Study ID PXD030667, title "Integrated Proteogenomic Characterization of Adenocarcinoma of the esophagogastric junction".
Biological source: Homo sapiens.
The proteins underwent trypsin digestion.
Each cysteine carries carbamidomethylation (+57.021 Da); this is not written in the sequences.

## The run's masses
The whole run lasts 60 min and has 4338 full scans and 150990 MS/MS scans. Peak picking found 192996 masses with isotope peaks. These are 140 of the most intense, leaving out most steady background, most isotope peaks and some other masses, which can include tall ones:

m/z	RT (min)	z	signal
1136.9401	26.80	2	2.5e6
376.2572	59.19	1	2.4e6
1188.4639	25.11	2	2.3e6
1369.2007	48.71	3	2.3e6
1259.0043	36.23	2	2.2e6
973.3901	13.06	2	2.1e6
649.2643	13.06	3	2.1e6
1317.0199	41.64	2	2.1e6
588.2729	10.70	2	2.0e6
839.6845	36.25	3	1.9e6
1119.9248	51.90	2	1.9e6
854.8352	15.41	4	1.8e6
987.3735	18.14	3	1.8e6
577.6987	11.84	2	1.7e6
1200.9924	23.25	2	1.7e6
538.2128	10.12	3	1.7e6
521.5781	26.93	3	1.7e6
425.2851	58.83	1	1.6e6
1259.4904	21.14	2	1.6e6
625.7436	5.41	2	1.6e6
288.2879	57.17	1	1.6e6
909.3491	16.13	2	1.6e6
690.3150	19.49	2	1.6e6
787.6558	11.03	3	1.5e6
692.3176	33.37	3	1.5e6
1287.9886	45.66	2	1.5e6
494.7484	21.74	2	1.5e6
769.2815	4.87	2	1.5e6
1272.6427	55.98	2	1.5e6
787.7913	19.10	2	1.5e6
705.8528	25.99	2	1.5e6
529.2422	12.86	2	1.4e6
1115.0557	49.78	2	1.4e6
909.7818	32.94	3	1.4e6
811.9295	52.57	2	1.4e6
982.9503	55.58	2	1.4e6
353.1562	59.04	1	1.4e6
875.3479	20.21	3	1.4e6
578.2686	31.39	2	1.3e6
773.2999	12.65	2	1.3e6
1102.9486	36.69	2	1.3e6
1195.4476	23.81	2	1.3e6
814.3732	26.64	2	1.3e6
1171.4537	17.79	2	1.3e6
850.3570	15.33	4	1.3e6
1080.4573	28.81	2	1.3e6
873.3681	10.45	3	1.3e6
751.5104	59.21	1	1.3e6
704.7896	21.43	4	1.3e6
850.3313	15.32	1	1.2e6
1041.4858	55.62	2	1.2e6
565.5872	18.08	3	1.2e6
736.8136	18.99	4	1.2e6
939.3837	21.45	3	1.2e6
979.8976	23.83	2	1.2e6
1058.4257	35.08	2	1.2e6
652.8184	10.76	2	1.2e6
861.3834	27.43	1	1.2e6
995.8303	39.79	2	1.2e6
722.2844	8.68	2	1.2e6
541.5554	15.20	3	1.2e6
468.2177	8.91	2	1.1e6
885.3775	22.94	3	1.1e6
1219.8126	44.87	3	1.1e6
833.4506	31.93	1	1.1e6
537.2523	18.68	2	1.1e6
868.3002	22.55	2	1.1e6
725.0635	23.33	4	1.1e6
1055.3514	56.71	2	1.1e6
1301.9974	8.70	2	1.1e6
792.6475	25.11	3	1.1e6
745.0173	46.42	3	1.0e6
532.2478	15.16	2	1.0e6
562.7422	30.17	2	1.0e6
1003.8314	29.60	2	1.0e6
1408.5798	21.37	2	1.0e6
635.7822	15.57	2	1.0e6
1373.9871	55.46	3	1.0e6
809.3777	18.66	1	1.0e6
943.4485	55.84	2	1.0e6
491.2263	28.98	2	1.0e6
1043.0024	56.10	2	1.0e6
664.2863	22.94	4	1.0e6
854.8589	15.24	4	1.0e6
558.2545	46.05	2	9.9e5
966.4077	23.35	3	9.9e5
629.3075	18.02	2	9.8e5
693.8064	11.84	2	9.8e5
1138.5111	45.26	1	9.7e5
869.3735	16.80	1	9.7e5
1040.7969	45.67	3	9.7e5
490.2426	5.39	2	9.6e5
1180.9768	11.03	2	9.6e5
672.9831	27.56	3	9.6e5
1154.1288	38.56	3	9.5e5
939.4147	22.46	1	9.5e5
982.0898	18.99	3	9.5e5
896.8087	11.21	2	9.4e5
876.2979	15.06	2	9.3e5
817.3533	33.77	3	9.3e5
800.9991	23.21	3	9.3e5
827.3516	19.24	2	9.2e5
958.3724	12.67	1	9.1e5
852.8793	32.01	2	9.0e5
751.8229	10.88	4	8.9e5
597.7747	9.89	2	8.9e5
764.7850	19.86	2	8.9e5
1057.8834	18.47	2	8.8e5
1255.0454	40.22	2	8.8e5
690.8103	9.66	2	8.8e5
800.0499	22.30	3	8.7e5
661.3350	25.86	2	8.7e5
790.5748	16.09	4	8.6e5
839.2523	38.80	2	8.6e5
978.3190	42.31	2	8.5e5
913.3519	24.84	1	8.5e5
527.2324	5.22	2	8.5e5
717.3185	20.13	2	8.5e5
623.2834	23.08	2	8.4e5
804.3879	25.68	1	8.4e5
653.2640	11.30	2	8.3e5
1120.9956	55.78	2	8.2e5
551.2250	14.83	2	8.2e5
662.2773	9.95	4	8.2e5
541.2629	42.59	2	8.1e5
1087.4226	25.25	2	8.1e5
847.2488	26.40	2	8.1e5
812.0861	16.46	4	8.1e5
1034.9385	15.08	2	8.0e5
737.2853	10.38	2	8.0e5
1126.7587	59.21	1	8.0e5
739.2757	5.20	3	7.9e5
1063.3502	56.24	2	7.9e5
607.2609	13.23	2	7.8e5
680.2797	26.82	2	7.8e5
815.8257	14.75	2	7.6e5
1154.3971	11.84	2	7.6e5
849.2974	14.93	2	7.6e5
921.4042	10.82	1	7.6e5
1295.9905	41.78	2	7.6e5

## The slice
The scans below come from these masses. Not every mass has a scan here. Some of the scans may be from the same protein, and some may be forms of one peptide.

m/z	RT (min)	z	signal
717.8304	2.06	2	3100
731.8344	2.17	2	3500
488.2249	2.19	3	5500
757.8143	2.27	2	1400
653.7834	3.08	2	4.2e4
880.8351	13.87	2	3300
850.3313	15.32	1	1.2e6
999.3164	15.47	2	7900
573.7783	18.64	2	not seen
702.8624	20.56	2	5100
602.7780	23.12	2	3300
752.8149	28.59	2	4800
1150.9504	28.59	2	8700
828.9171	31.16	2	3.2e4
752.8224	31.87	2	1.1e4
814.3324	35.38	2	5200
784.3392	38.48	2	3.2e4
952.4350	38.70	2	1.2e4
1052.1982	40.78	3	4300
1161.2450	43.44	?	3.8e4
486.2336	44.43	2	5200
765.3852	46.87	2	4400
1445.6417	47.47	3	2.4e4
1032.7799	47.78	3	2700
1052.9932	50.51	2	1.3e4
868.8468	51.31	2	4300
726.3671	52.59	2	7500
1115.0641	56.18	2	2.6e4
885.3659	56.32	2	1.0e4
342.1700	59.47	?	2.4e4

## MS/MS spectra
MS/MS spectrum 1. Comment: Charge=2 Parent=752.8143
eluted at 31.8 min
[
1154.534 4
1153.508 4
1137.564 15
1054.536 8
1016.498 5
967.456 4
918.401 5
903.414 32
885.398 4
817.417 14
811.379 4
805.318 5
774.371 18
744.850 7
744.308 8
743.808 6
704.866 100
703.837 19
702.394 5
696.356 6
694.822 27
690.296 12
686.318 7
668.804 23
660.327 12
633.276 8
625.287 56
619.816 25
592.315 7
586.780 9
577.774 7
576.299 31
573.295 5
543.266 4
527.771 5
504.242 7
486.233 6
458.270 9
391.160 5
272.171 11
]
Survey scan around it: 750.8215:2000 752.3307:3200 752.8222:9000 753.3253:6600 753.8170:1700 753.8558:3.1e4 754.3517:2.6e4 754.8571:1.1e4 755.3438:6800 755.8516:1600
Peak identities: 458.27 y4, 573.30 y5, 660.33 y6, 774.37 y7, 903.41 y8, 1016.50 y9, 885.40 y8-H2O, 543.27 y10-H3PO4++, 586.78 y11-H3PO4++, 391.16 b4-H3PO4, 504.24 b5-H3PO4, 743.81 prec-H2O++, 744.31 prec-NH3++
Ranking:
* FSSS(ph)IENSDSPVR 70%
* FSS(ph)SIENSDSPVR 25%
Protein: Supervillin (SVIL, O95425)

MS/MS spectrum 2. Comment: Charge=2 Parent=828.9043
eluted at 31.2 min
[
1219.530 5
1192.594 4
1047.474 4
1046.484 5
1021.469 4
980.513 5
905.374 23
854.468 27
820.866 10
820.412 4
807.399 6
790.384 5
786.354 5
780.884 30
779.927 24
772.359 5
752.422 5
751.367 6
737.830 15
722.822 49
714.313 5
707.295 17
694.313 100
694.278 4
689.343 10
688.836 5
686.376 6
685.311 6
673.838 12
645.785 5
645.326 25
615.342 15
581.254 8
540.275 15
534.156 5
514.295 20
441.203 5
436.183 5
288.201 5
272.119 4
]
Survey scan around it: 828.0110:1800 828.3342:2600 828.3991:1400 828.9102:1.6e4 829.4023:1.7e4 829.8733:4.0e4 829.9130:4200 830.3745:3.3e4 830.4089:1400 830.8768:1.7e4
Peak identities: 694.28 y6, 905.37 y8, 1219.53 y11, 722.82 y13++, 772.36 y14++, 752.42 b7, 807.40 y8-H3PO4, 673.84 y13-H3PO4++, 714.31 y13-NH3++, 540.28 int. PQSQV
Ranking:
* IVPQSQVPNPES(ph)PGK 90%
Protein: YEATS domain-containing protein 2 (YEATS2, Q9ULM3)

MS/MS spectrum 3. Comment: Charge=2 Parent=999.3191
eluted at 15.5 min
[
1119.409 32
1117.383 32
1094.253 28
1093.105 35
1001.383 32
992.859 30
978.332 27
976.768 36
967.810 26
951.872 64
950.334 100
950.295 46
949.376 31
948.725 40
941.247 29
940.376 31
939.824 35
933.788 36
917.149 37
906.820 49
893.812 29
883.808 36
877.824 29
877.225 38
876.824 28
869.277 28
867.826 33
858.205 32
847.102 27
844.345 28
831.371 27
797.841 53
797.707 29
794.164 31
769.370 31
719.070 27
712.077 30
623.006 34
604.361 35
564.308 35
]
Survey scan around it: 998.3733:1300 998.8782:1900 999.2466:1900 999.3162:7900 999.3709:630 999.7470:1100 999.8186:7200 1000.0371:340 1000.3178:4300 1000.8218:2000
Peak identities: no assignments
Ranking: no reliable match

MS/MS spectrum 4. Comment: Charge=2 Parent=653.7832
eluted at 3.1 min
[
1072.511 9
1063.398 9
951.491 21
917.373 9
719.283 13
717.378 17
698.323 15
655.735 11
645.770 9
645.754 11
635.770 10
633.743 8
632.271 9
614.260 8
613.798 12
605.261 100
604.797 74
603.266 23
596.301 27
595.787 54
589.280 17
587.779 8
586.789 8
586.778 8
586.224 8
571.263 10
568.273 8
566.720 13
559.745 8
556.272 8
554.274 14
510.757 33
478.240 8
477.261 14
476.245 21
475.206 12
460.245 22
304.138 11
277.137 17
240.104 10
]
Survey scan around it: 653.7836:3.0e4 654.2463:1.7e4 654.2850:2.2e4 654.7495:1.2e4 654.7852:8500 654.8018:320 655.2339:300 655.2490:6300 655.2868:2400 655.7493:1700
Peak identities: 460.25 y4, 589.28 y5, 717.38 y6, 951.49 y8, 476.25 y8++, 559.75 y9++, 603.27 y10++, 1063.40 b9, 571.26 y5-H2O, 510.76 y9-H3PO4++, 554.27 y10-H3PO4++, 604.80 prec-H3PO4++
Ranking:
* TSS(ph)PHKEESPK 99%
Protein: Poly(A) polymerase alpha (PAPOLA, P51003)

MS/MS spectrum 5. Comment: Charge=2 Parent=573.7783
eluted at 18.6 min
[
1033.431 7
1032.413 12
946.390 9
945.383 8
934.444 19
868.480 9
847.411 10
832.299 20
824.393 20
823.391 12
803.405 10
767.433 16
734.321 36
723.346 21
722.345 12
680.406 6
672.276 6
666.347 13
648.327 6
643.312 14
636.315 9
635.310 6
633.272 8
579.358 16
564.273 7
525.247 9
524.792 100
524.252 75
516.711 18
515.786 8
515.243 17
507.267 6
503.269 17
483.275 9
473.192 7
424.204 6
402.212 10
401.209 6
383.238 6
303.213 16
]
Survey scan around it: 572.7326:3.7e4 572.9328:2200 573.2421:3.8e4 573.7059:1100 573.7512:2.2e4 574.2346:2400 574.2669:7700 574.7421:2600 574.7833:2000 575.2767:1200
Peak identities: 383.24 y3, 579.36 y5, 680.41 y6, 767.43 y7, 868.48 y8, 483.28 y9++, 666.35 b7-H3PO4, 803.41 b8-H3PO4, 524.79 prec-H3PO4++
Ranking:
* T(ph)PTSTPVHVK 99%
Protein: YEATS domain-containing protein 2 (YEATS2, Q9ULM3)

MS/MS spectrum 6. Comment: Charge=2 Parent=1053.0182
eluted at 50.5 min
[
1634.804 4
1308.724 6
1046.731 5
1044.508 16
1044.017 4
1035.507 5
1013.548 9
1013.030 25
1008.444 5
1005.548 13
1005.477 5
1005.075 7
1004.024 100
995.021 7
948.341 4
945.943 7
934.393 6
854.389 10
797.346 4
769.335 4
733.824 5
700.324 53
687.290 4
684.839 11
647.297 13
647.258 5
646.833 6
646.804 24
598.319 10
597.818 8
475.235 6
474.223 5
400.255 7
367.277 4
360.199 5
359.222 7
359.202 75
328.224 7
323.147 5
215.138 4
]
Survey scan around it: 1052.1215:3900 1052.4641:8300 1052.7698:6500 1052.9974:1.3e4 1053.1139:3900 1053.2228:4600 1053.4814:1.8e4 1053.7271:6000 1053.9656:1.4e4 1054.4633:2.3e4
Peak identities: 359.20 y3, 474.22 y4, 700.32 y6, 646.80 y11++, 797.35 y14++, 945.94 y17++, 215.14 b2, 328.22 b3, 769.34 y7-H3PO4, 597.82 y11-H3PO4++, 1004.02 prec-H3PO4++, 1044.02 prec-H2O++, 1044.51 prec-NH3++, 598.32 y11-H3PO4++ isotope
Ranking:
* TLLALEGDGLVRS(ph)PEDPSR 90%
Protein: Supervillin (SVIL, O95425)

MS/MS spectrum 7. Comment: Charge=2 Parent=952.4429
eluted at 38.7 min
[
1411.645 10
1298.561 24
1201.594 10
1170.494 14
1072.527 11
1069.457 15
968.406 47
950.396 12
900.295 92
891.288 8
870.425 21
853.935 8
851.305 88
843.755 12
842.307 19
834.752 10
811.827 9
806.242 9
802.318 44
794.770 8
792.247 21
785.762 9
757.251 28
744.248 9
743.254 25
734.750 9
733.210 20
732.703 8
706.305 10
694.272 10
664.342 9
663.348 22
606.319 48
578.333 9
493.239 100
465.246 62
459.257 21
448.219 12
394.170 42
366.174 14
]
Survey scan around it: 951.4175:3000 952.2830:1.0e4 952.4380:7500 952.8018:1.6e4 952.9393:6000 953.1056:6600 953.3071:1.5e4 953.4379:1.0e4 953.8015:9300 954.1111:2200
Peak identities: 459.26 y4, 968.41 y9, 1069.46 y10, 1170.49 y11, 1298.56 y13, 1411.65 y14, 394.17 b4, 493.24 b5, 606.32 b6, 663.35 b7, 870.43 y9-H3PO4, 950.40 y9-H2O, 1072.53 y11-H3PO4, 366.17 a4, 465.25 a5, 578.33 a6
Ranking:
* (pyro)-QPGQVIGATTPSTGS(ph)PTNK 75%
* (pyro)-QPGQVIGATTPST(ph)GSPTNK 5%
* (pyro)-QPGQVIGATTPS(ph)TGSPTNK 5%
Protein: YEATS domain-containing protein 2 (YEATS2, Q9ULM3)

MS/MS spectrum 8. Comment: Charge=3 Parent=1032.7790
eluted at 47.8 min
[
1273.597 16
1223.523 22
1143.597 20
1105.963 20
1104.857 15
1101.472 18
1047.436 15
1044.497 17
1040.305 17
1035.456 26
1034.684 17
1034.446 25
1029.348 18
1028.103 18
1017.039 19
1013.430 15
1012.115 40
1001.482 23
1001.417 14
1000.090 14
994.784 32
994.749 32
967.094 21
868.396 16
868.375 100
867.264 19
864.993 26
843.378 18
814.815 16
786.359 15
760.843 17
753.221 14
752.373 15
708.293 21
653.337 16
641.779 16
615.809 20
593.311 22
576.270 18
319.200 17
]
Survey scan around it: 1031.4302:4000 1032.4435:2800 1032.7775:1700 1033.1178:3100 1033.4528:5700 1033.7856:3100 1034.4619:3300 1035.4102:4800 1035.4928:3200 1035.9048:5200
Peak identities: 319.20 y3, 868.38 y8, 1143.60 b11
Ranking:
* LTALNDSSLDLSM(ox)DSDNSM(ox)SVPS(ph)PTSATK 45%
* LTALNDSSLDLSM(ox)DSDNSM(ox)SVPSPTS(ph)ATK 5%
Protein: Poly(A) polymerase alpha (PAPOLA, P51003), if the peptide is right

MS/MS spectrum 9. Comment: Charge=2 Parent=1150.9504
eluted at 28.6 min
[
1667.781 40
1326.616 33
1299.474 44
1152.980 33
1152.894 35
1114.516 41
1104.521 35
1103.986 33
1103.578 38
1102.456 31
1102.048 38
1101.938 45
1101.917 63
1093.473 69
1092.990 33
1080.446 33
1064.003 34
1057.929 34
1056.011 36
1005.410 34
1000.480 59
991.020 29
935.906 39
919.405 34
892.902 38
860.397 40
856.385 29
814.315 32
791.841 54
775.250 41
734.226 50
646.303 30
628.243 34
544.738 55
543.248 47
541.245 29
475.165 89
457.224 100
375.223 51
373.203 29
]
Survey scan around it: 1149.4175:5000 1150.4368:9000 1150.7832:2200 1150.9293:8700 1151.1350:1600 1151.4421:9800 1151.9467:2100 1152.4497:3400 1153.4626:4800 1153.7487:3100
Peak identities: 543.25 y5, 1000.48 y9, 1114.52 y10, 475.17 b4, 1101.94 prec-H3PO4++
Ranking:
* TEEDETS(ph)EDANCLALSGHDK 35%
* TEEDET(ph)SEDANCLALSGHDK 15%
* T(ph)EEDETSEDANCLALSGHDK 5%
Protein: Poly(A) polymerase alpha (PAPOLA, P51003), if the peptide is right

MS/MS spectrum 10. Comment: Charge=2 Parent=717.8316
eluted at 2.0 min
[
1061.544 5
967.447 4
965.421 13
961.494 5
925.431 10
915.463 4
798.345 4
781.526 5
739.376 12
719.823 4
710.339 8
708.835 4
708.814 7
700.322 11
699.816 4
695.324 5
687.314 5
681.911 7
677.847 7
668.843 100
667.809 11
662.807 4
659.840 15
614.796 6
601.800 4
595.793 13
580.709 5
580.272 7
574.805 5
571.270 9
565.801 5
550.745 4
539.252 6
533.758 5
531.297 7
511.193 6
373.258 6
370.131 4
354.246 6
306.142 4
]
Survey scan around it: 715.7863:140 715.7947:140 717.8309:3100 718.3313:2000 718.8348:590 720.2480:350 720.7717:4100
Peak identities: 539.25 y4, 925.43 y7, 580.27 y9++, 531.30 y9-H3PO4++, 571.27 y9-H2O++, 574.81 y10-H3PO4++, 614.80 y10-H2O++, 965.42 b9-H3PO4, 595.79 b11-H3PO4++, 668.84 prec-H3PO4++, 708.84 prec-H2O++
Ranking:
* TSSPHKEES(ph)PKK 99%
Protein: Poly(A) polymerase alpha (PAPOLA, P51003)

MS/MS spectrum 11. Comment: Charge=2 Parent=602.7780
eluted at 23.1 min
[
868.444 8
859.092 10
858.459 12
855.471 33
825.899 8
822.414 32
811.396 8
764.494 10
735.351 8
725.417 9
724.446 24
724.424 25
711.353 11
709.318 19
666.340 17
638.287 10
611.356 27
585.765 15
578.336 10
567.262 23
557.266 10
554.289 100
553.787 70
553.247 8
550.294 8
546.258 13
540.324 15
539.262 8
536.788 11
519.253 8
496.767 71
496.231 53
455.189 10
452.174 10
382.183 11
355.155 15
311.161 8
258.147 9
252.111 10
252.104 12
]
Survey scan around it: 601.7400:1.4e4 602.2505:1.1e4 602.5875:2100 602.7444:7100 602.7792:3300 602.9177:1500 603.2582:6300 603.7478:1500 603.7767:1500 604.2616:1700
Peak identities: 638.29 y5, 709.32 y6, 822.41 y7, 252.11 b3, 496.23 b5, 567.26 b6, 666.34 b7, 258.15 y2-NH3, 540.32 y5-H3PO4, 611.36 y6-H3PO4, 724.45 y7-H3PO4, 855.47 y8-H3PO4, 496.77 y9-H3PO4++, 735.35 b8-H3PO4, 553.79 prec-H3PO4++
Ranking:
* GGHMIAVS(ph)PQK 99%
Protein: YEATS domain-containing protein 2 (YEATS2, Q9ULM3)

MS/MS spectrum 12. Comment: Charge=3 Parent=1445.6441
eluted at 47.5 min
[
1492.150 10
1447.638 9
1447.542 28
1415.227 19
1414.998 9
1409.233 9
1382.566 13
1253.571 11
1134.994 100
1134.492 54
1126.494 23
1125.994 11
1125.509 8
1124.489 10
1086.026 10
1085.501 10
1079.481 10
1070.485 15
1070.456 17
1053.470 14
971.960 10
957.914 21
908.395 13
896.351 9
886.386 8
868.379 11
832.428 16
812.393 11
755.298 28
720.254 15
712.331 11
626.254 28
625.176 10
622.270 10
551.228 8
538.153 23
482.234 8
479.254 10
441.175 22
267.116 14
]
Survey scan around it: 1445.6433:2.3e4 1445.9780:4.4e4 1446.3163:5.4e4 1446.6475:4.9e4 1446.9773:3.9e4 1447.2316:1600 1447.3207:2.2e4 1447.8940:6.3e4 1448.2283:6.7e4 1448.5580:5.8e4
Peak identities: no assignments
Ranking: no reliable match

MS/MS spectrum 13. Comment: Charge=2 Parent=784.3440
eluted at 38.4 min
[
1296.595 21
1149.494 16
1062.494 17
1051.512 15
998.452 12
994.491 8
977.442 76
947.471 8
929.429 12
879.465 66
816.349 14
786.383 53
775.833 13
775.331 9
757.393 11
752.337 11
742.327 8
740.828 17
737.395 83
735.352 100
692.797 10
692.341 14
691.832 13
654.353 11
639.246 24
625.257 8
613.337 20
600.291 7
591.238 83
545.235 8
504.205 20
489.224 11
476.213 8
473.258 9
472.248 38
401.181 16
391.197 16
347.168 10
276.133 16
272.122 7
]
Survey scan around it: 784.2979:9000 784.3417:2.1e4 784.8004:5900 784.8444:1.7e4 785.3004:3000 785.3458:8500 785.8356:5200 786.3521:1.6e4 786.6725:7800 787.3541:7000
Peak identities: 472.25 y4, 639.25 y5, 752.34 y6, 977.44 y8, 489.22 y8++, 1149.49 y10, 740.83 y13++, 272.12 b3, 476.21 b5, 591.24 b6, 816.35 b8, 929.43 b9, 654.35 y6-H3PO4, 879.47 y8-H3PO4, 994.49 y9-H3PO4, 1051.51 y10-H3PO4, 691.83 y13-H3PO4++, 401.18 b4-H2O, 998.45 b10-H3PO4, 735.35 prec-H3PO4++, 775.33 prec-H2O++, 775.83 prec-NH3++, 504.21 int. PSFGD
Ranking:
* SPSFGDPQLS(ph)PEAR 99%
Protein: Supervillin (SVIL, O95425)

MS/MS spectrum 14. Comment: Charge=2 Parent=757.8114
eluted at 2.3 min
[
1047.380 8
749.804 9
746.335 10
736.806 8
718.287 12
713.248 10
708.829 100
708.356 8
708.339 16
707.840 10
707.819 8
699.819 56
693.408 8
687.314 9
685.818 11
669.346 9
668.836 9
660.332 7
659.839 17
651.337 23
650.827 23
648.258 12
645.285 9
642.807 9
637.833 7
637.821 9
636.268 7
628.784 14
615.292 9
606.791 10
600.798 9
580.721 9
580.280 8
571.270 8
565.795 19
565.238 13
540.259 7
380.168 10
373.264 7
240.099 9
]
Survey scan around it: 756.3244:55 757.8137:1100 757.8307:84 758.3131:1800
Peak identities: 580.28 y9++, 718.29 b6, 571.27 y9-H2O++, 708.83 prec-H3PO4++
Ranking:
* TSS(ph)PHKEES(ph)PKK 40%
* TS(ph)SPHKEES(ph)PKK 10%
* T(ph)SSPHKEES(ph)PKK 5%
Protein: Poly(A) polymerase alpha (PAPOLA, P51003), if the peptide is right

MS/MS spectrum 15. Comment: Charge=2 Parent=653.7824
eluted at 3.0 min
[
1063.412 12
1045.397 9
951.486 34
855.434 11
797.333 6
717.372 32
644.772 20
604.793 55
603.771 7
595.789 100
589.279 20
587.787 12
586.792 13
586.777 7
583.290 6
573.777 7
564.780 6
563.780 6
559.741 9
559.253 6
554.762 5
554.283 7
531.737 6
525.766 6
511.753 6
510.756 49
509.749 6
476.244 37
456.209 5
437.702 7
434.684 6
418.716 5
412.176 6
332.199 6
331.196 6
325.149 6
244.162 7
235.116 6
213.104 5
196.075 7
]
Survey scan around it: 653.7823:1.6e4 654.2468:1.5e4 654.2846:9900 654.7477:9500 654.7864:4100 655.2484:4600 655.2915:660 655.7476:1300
Same precursor as scan 4 and at about the same time. Shared peaks include scan 4's b9, y5, y6, y8, y8++ and y9++.
Peak identities: 244.16 y2, 331.20 y3, 589.28 y5, 717.37 y6, 951.49 y8, 476.24 y8++, 559.74 y9++, 1063.41 b9, 418.72 y7-H2O++, 510.76 y9-H3PO4++, 554.28 y10-H3PO4++, 1045.40 b9-H2O, 531.74 b10-H3PO4++, 604.79 prec-H3PO4++, 644.77 prec-H2O++, 235.12 int. PH
Ranking:
* TSS(ph)PHKEESPK 99%
Protein: Poly(A) polymerase alpha (PAPOLA, P51003)

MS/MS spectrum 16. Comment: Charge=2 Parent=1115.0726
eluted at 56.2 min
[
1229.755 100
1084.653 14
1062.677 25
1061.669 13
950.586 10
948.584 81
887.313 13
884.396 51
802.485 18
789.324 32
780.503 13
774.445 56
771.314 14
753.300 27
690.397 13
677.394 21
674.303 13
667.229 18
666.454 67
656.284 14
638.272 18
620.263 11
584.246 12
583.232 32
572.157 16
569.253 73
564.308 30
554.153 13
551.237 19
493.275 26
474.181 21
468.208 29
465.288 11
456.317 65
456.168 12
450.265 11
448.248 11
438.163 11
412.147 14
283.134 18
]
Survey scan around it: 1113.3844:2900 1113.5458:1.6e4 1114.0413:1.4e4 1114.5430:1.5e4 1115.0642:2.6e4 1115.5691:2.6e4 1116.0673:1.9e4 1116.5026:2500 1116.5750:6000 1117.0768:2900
Peak identities: 456.32 y4, 666.45 y6, 780.50 y7, 948.58 y9, 1061.67 y10, 1229.76 y12, 572.16 b5, 474.18 b5-H3PO4, 554.15 b5-H2O, 667.23 b6-H2O, 674.30 b7-H3PO4, 789.32 b8-H3PO4, 493.28 int. PANPI
Ranking:
* TS(ph)STDLSDIPALPANPIPVIK 35%
* TSS(ph)TDLSDIPALPANPIPVIK 35%
* T(ph)SSTDLSDIPALPANPIPVIK 10%
* TSST(ph)DLSDIPALPANPIPVIK 10%
Protein: Poly(A) polymerase alpha (PAPOLA, P51003)

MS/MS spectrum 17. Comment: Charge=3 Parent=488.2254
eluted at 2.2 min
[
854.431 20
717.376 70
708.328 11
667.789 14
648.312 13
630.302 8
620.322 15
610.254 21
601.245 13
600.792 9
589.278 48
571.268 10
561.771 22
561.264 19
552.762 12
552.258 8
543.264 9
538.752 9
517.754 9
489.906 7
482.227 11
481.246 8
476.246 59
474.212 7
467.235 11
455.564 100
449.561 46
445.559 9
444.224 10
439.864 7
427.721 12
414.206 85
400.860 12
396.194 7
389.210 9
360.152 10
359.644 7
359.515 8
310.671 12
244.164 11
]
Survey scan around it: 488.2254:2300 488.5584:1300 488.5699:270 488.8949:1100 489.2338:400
Relative to scan 4, the neutral mass is about 156.10 Da heavier. The peaks in common include that scan's y5, y6 and y8++.
Peak identities: 244.16 y2, 589.28 y5, 717.38 y6, 854.43 y7, 427.72 y7++, 476.25 y8++, 610.25 b10++, 571.27 y5-H2O, 467.24 y8-H2O++, 414.21 b4-H3PO4, 648.31 b6-H3PO4, 517.75 b9-H3PO4++, 561.26 b10-H3PO4++, 601.25 b10-H2O++, 455.56 prec-H3PO4+++, 482.23 prec-H2O+++, 708.33 int. PHKEES, 561.77 b10-H3PO4++ isotope
Ranking:
* RTSS(ph)PHKEESPK 60%
* RTS(ph)SPHKEESPK 25%
* RT(ph)SSPHKEESPK 15%
Protein: Poly(A) polymerase alpha (PAPOLA, P51003)

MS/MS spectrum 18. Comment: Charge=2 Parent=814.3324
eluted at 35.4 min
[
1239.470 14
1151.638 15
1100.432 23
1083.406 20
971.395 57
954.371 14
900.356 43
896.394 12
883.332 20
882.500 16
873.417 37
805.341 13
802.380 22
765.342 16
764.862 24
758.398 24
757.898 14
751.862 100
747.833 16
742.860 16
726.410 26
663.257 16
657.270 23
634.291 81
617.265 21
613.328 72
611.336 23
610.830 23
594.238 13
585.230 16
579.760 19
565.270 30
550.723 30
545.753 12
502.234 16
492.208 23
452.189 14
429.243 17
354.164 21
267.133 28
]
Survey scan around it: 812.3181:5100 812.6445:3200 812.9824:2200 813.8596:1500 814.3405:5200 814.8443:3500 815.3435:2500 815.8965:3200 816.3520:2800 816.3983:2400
Peak identities: 267.13 y2, 354.16 y3, 657.27 y6, 896.39 y9, 452.19 b4, 565.27 b5, 900.36 b8, 971.40 b9, 1100.43 b10, 550.72 b10++, 594.24 b11++, 634.29 b6-H3PO4, 802.38 b8-H3PO4, 883.33 b8-NH3, 873.42 b9-H3PO4, 954.37 b9-NH3, 1083.41 b10-NH3, 585.23 b11-H2O++, 765.34 prec-H3PO4++
Ranking:
* QAHDLS(ph)PAAESSSTF 99%
Protein: Supervillin (SVIL, O95425)

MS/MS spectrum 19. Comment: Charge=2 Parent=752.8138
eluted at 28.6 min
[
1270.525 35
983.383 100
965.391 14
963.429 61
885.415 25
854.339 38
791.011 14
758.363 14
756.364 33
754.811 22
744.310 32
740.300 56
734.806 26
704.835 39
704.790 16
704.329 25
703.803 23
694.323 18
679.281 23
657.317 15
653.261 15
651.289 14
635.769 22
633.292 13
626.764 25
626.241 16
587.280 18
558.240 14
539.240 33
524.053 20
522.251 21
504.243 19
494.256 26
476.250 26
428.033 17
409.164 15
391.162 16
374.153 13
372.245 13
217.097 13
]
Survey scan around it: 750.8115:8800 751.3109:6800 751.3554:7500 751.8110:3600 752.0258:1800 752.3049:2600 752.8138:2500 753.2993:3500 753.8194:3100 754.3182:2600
Peak identities: 653.26 y5, 740.30 y6, 854.34 y7, 983.38 y8, 1270.53 y11, 635.77 y11++, 679.28 y12++, 409.16 b4, 522.25 b5, 651.29 b6, 756.36 y7-H3PO4, 885.42 y8-H3PO4, 965.39 y8-H2O, 626.76 y11-H2O++, 217.10 b2-H2O, 391.16 b4-H2O, 504.24 b5-H2O, 633.29 b6-H2O, 494.26 a5, 744.31 prec-NH3++
Ranking:
* FSSSIENSDS(ph)PVR 99%
Protein: Supervillin (SVIL, O95425)

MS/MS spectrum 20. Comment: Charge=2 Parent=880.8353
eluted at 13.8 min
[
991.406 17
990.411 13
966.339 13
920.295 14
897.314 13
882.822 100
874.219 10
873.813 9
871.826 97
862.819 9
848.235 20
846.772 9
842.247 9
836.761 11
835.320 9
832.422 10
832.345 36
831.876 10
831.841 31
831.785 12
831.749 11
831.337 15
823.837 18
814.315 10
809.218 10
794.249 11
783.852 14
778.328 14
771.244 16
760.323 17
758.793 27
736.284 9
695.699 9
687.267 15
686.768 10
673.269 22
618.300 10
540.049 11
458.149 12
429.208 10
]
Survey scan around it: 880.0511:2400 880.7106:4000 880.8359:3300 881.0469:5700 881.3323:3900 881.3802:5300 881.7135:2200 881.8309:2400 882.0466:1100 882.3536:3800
Peak identities: 618.30 y5, 778.33 y6, 990.41 y8, 686.77 y11++, 758.79 y13++, 771.24 b7, 760.32 y6-H2O, 458.15 b5-H2O, 673.27 b7-H3PO4, 831.84 prec-H3PO4++, 871.83 prec-H2O++, 687.27 y11++ isotope, 832.35 prec-H3PO4++ isotope
Ranking:
* EDGSSKS(ph)PDCPVCSR 60%
* EDGSS(ph)KSPDCPVCSR 25%
Protein: E3 ubiquitin-protein transferase MAEA (MAEA, Q7L5Y9)

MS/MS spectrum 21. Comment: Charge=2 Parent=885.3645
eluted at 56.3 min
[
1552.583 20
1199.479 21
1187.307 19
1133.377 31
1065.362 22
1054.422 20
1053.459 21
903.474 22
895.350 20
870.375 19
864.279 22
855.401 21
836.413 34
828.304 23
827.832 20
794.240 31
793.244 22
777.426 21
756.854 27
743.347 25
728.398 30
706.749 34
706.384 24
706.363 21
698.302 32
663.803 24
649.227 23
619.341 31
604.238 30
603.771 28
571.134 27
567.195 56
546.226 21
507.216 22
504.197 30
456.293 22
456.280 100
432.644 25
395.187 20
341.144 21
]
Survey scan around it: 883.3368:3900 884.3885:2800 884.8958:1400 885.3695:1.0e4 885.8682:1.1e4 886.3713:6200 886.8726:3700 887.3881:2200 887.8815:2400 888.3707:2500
Peak identities: 456.28 y4, 619.34 y5, 706.38 y6, 777.43 y7, 793.24 b6, 864.28 b7, 895.35 b8-H3PO4, 1133.38 b10-H2O
Ranking:
* YGS(ph)FEEAEASYPILN 90%
Protein: Supervillin (SVIL, O95425)

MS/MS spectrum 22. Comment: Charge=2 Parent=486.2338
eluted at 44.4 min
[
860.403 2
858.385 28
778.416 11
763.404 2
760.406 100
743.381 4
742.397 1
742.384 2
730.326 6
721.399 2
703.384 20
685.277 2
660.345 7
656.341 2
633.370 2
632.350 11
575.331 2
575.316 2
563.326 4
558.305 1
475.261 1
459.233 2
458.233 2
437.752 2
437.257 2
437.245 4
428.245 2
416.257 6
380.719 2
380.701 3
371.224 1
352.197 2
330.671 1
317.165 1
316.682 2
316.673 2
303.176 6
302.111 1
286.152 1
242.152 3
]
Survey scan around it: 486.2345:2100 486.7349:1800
Peak identities: 303.18 y2, 416.26 y3, 563.33 y4, 730.33 y5, 858.39 y7, 242.15 b3, 286.15 y2-NH3, 632.35 y5-H3PO4, 316.68 y5-H3PO4++, 703.38 y6-H3PO4, 352.20 y6-H3PO4++, 760.41 y7-H3PO4, 458.23 b5-H3PO4, 437.25 prec-H3PO4++
Ranking:
* IGAS(ph)FLQR 99%
Protein: Aspartate aminotransferase, mitochondrial (GOT2, P00505)

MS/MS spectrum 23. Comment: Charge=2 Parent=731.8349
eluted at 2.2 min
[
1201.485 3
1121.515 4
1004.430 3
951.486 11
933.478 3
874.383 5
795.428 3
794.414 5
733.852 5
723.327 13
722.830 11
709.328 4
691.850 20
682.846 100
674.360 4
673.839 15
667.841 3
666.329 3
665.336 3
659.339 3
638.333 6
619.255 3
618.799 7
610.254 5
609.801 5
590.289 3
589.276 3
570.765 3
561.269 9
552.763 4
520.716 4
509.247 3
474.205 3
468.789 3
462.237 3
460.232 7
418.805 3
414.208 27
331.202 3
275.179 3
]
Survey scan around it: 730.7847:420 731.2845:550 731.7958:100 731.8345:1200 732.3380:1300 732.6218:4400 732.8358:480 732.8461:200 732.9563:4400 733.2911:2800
Compared with scan 15, this peptide measures about 156.10 Da heavier. Shared peaks include that scan's y3, y5 and y8.
Peak identities: 331.20 y3, 460.23 y4, 589.28 y5, 951.49 y8, 874.38 b7, 610.25 b10++, 933.48 y8-H2O, 414.21 b4-H3PO4, 1121.52 b10-H3PO4, 1201.49 b10-H2O, 561.27 b10-H3PO4++, 609.80 b11-H3PO4++, 682.85 prec-H3PO4++, 722.83 prec-H2O++, 723.33 prec-NH3++
Ranking:
* RTSS(ph)PHKEESPK 85%
* RTS(ph)SPHKEESPK 5%
Protein: Poly(A) polymerase alpha (PAPOLA, P51003)

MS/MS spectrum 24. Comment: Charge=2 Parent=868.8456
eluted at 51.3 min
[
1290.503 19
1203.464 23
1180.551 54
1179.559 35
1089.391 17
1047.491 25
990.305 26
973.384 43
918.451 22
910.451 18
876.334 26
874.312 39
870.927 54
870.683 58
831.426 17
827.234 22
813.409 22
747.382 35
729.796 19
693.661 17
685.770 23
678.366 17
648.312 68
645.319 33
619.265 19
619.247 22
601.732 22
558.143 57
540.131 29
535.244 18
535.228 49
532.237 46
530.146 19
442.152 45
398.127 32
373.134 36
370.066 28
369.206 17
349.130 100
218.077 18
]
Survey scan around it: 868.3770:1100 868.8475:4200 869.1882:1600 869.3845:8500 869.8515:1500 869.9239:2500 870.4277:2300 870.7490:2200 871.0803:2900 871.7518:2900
Peak identities: 349.13 y3, 535.23 y5, 648.31 y6, 747.38 y7, 910.45 y8, 1179.56 y11, 370.07 b3, 558.14 b5, 827.23 b8, 990.31 b9, 1089.39 b10, 373.13 b4-H3PO4, 540.13 b5-H2O, 530.15 a5, 532.24 int. PGDYV, 645.32 int. PGDYVL
Ranking:
* DSS(ph)TSPGDYVLSVSEN 55%
* DS(ph)STSPGDYVLSVSEN 20%
* DSSTS(ph)PGDYVLSVSEN 20%
Protein: Adapter molecule crk (CRK, P46108)

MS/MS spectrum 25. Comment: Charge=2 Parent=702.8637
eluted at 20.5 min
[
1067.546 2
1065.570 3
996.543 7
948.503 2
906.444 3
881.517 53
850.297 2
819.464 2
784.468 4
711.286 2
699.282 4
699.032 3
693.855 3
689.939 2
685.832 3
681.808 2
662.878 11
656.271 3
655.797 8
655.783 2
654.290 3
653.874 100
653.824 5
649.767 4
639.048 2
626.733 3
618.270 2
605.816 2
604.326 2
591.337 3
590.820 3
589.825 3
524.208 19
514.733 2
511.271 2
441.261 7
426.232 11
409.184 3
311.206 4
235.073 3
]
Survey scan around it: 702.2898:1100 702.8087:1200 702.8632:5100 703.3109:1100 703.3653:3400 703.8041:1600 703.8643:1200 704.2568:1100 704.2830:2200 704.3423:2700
Peak identities: 784.47 y7, 881.52 y8, 441.26 y8++, 996.54 y9, 409.18 b3, 524.21 b4, 1065.57 y10-H3PO4, 589.83 y11-H3PO4++, 311.21 b3-H3PO4, 426.23 b4-H3PO4, 819.46 b8-H3PO4, 948.50 b9-H3PO4, 653.87 prec-H3PO4++, 693.86 prec-H2O++
Ranking:
* KLS(ph)DPPKAEAIR 99%
Protein: N-lysine methyltransferase SMYD2 (SMYD2, Q9NRG4)

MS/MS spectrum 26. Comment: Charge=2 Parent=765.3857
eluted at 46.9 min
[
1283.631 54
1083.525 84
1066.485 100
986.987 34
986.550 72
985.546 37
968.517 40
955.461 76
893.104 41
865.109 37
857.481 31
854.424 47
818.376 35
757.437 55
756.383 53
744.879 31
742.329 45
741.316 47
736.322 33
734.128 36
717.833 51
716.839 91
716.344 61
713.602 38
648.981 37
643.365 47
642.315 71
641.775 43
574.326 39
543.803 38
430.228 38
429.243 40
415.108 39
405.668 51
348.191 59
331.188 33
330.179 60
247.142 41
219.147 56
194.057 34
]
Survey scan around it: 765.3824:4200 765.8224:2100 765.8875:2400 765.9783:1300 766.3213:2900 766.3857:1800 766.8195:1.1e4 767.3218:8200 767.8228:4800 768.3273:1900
Peak identities: 574.33 y6, 741.32 y7, 854.42 y8, 955.46 y9, 1083.53 y10, 1283.63 y12, 642.32 y12++, 247.14 b2, 348.19 b3, 643.37 y7-H3PO4, 857.48 y9-H3PO4, 985.55 y10-H3PO4, 1066.49 y10-NH3, 330.18 b3-H2O, 429.24 b4-H2O, 219.15 a2, 756.38 prec-H2O++, 430.23 int. TVQT
Ranking:
* FVTVQTIS(ph)GTGALR 90%
Protein: Aspartate aminotransferase, mitochondrial (GOT2, P00505)

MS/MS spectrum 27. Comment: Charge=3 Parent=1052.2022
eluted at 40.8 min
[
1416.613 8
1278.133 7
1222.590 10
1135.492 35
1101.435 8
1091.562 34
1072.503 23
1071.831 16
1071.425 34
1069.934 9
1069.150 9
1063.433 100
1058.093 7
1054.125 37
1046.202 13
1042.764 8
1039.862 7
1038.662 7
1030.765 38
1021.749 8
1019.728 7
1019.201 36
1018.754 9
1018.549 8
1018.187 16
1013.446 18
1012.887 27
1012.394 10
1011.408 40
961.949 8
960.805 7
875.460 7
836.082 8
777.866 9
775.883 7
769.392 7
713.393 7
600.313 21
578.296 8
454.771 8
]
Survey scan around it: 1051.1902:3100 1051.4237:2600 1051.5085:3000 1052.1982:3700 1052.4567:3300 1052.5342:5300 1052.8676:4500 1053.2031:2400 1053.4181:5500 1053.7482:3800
Peak identities: 775.88 y15++, 1278.13 y25++, 600.31 b5, 713.39 b6, 578.30 b11++, 1091.56 b21++, 875.46 y9-H3PO4, 1018.55 b20-H2O++, 1046.20 prec-H2O+++
Ranking:
* VSHYIINSSGPRPPVPPSPAQPPPGVS(ph)PSR 45%
* VSHYIINSSGPRPPVPPSPAQPPPGVSPS(ph)R 10%
Protein: Adapter molecule crk (CRK, P46108), if the peptide is right

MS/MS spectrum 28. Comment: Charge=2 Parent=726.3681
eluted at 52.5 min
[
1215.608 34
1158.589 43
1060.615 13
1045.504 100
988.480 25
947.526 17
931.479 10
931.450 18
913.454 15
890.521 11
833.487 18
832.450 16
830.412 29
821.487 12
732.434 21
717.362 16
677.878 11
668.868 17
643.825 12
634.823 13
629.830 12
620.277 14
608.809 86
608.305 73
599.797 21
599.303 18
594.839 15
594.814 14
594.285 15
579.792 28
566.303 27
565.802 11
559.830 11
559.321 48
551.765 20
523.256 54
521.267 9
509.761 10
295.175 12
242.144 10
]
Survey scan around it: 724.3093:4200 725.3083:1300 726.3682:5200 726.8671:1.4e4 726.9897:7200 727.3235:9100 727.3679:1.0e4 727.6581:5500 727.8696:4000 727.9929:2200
Peak identities: 521.27 y6, 832.45 y9, 620.28 b5, 830.41 b7, 931.45 b8, 988.48 b9, 1045.50 b10, 523.26 b10++, 1158.59 b11, 579.79 b11++, 1215.61 b12, 608.31 b12++, 643.83 b13++, 732.43 b7-H3PO4, 833.49 b8-H3PO4, 913.45 b8-H2O, 947.53 b10-H3PO4, 1060.62 b11-H3PO4, 559.32 b12-H3PO4++, 599.30 b12-H2O++, 599.80 b12-NH3++, 594.84 b13-H3PO4++, 634.82 b13-H2O++, 717.36 prec-H2O++, 608.81 b12++ isotope
Ranking:
* VQS(ph)PKPITGGLGAF 99%
Protein: YEATS domain-containing protein 2 (YEATS2, Q9ULM3)

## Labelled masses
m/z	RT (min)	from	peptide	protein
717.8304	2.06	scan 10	TSSPHKEES(ph)PKK	PAPOLA
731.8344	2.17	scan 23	RTSS(ph)PHKEESPK (site uncertain)	PAPOLA
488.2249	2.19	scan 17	RTSS(ph)PHKEESPK (site uncertain)	PAPOLA
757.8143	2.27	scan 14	TSS(ph)PHKEES(ph)PKK (only a guess)	PAPOLA, if the peptide is right
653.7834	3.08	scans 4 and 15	TSS(ph)PHKEESPK	PAPOLA
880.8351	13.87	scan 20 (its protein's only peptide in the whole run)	EDGSSKS(ph)PDCPVCSR (site uncertain)	MAEA (rests on one peptide)
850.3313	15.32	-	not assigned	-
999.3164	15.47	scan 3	not assigned	-
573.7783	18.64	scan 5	T(ph)PTSTPVHVK	YEATS2
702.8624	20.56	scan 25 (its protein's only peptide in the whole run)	KLS(ph)DPPKAEAIR	SMYD2 (rests on one peptide)
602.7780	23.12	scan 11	GGHMIAVS(ph)PQK	YEATS2
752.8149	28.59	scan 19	FSSSIENSDS(ph)PVR	SVIL
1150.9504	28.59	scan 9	TEEDETS(ph)EDANCLALSGHDK (only a guess)	PAPOLA, if the peptide is right
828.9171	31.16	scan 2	IVPQSQVPNPES(ph)PGK	YEATS2
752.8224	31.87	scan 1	FSSS(ph)IENSDSPVR (site uncertain)	SVIL
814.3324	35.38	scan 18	QAHDLS(ph)PAAESSSTF	SVIL
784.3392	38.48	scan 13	SPSFGDPQLS(ph)PEAR	SVIL
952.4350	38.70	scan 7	(pyro)-QPGQVIGATTPSTGS(ph)PTNK (site uncertain)	YEATS2
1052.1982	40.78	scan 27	VSHYIINSSGPRPPVPPSPAQPPPGVS(ph)PSR (only a guess)	CRK, if the peptide is right
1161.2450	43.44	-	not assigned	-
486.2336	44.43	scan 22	IGAS(ph)FLQR	GOT2
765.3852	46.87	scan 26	FVTVQTIS(ph)GTGALR	GOT2
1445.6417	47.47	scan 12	not assigned	-
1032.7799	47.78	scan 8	LTALNDSSLDLSM(ox)DSDNSM(ox)SVPS(ph)PTSATK (only a guess)	PAPOLA, if the peptide is right
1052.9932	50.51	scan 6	TLLALEGDGLVRS(ph)PEDPSR	SVIL
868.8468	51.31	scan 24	DSS(ph)TSPGDYVLSVSEN (site uncertain)	CRK
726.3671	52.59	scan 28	VQS(ph)PKPITGGLGAF	YEATS2
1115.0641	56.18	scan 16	TS(ph)STDLSDIPALPANPIPVIK (site uncertain)	PAPOLA
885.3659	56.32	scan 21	YGS(ph)FEEAEASYPILN	SVIL
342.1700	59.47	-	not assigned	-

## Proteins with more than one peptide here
- Scans 1, 6, 13, 18, 19 and 21: 5 peptides of Supervillin (SVIL, O95425). These scans cover residues 216-230, 261-274, 455-473, 911-923 and 966-980 of its 2214 residues.
- Scans 2, 5, 7, 11 and 28: 5 peptides of YEATS domain-containing protein 2 (YEATS2, Q9ULM3). These scans cover residues 436-450, 478-487, 505-523, 573-586 and 620-630 of its 1422 residues.
- Scans 4, 10, 15, 16, 17 and 23: 4 peptides of Poly(A) polymerase alpha (PAPOLA, P51003). These scans cover residues 651-663 and 716-736 of its 745 residues. Scans 8, 9 and 14 may belong here too.
- Scans 22 and 26: 2 peptides of Aspartate aminotransferase, mitochondrial (GOT2, P00505). These scans cover residues 126-147 of its 430 residues.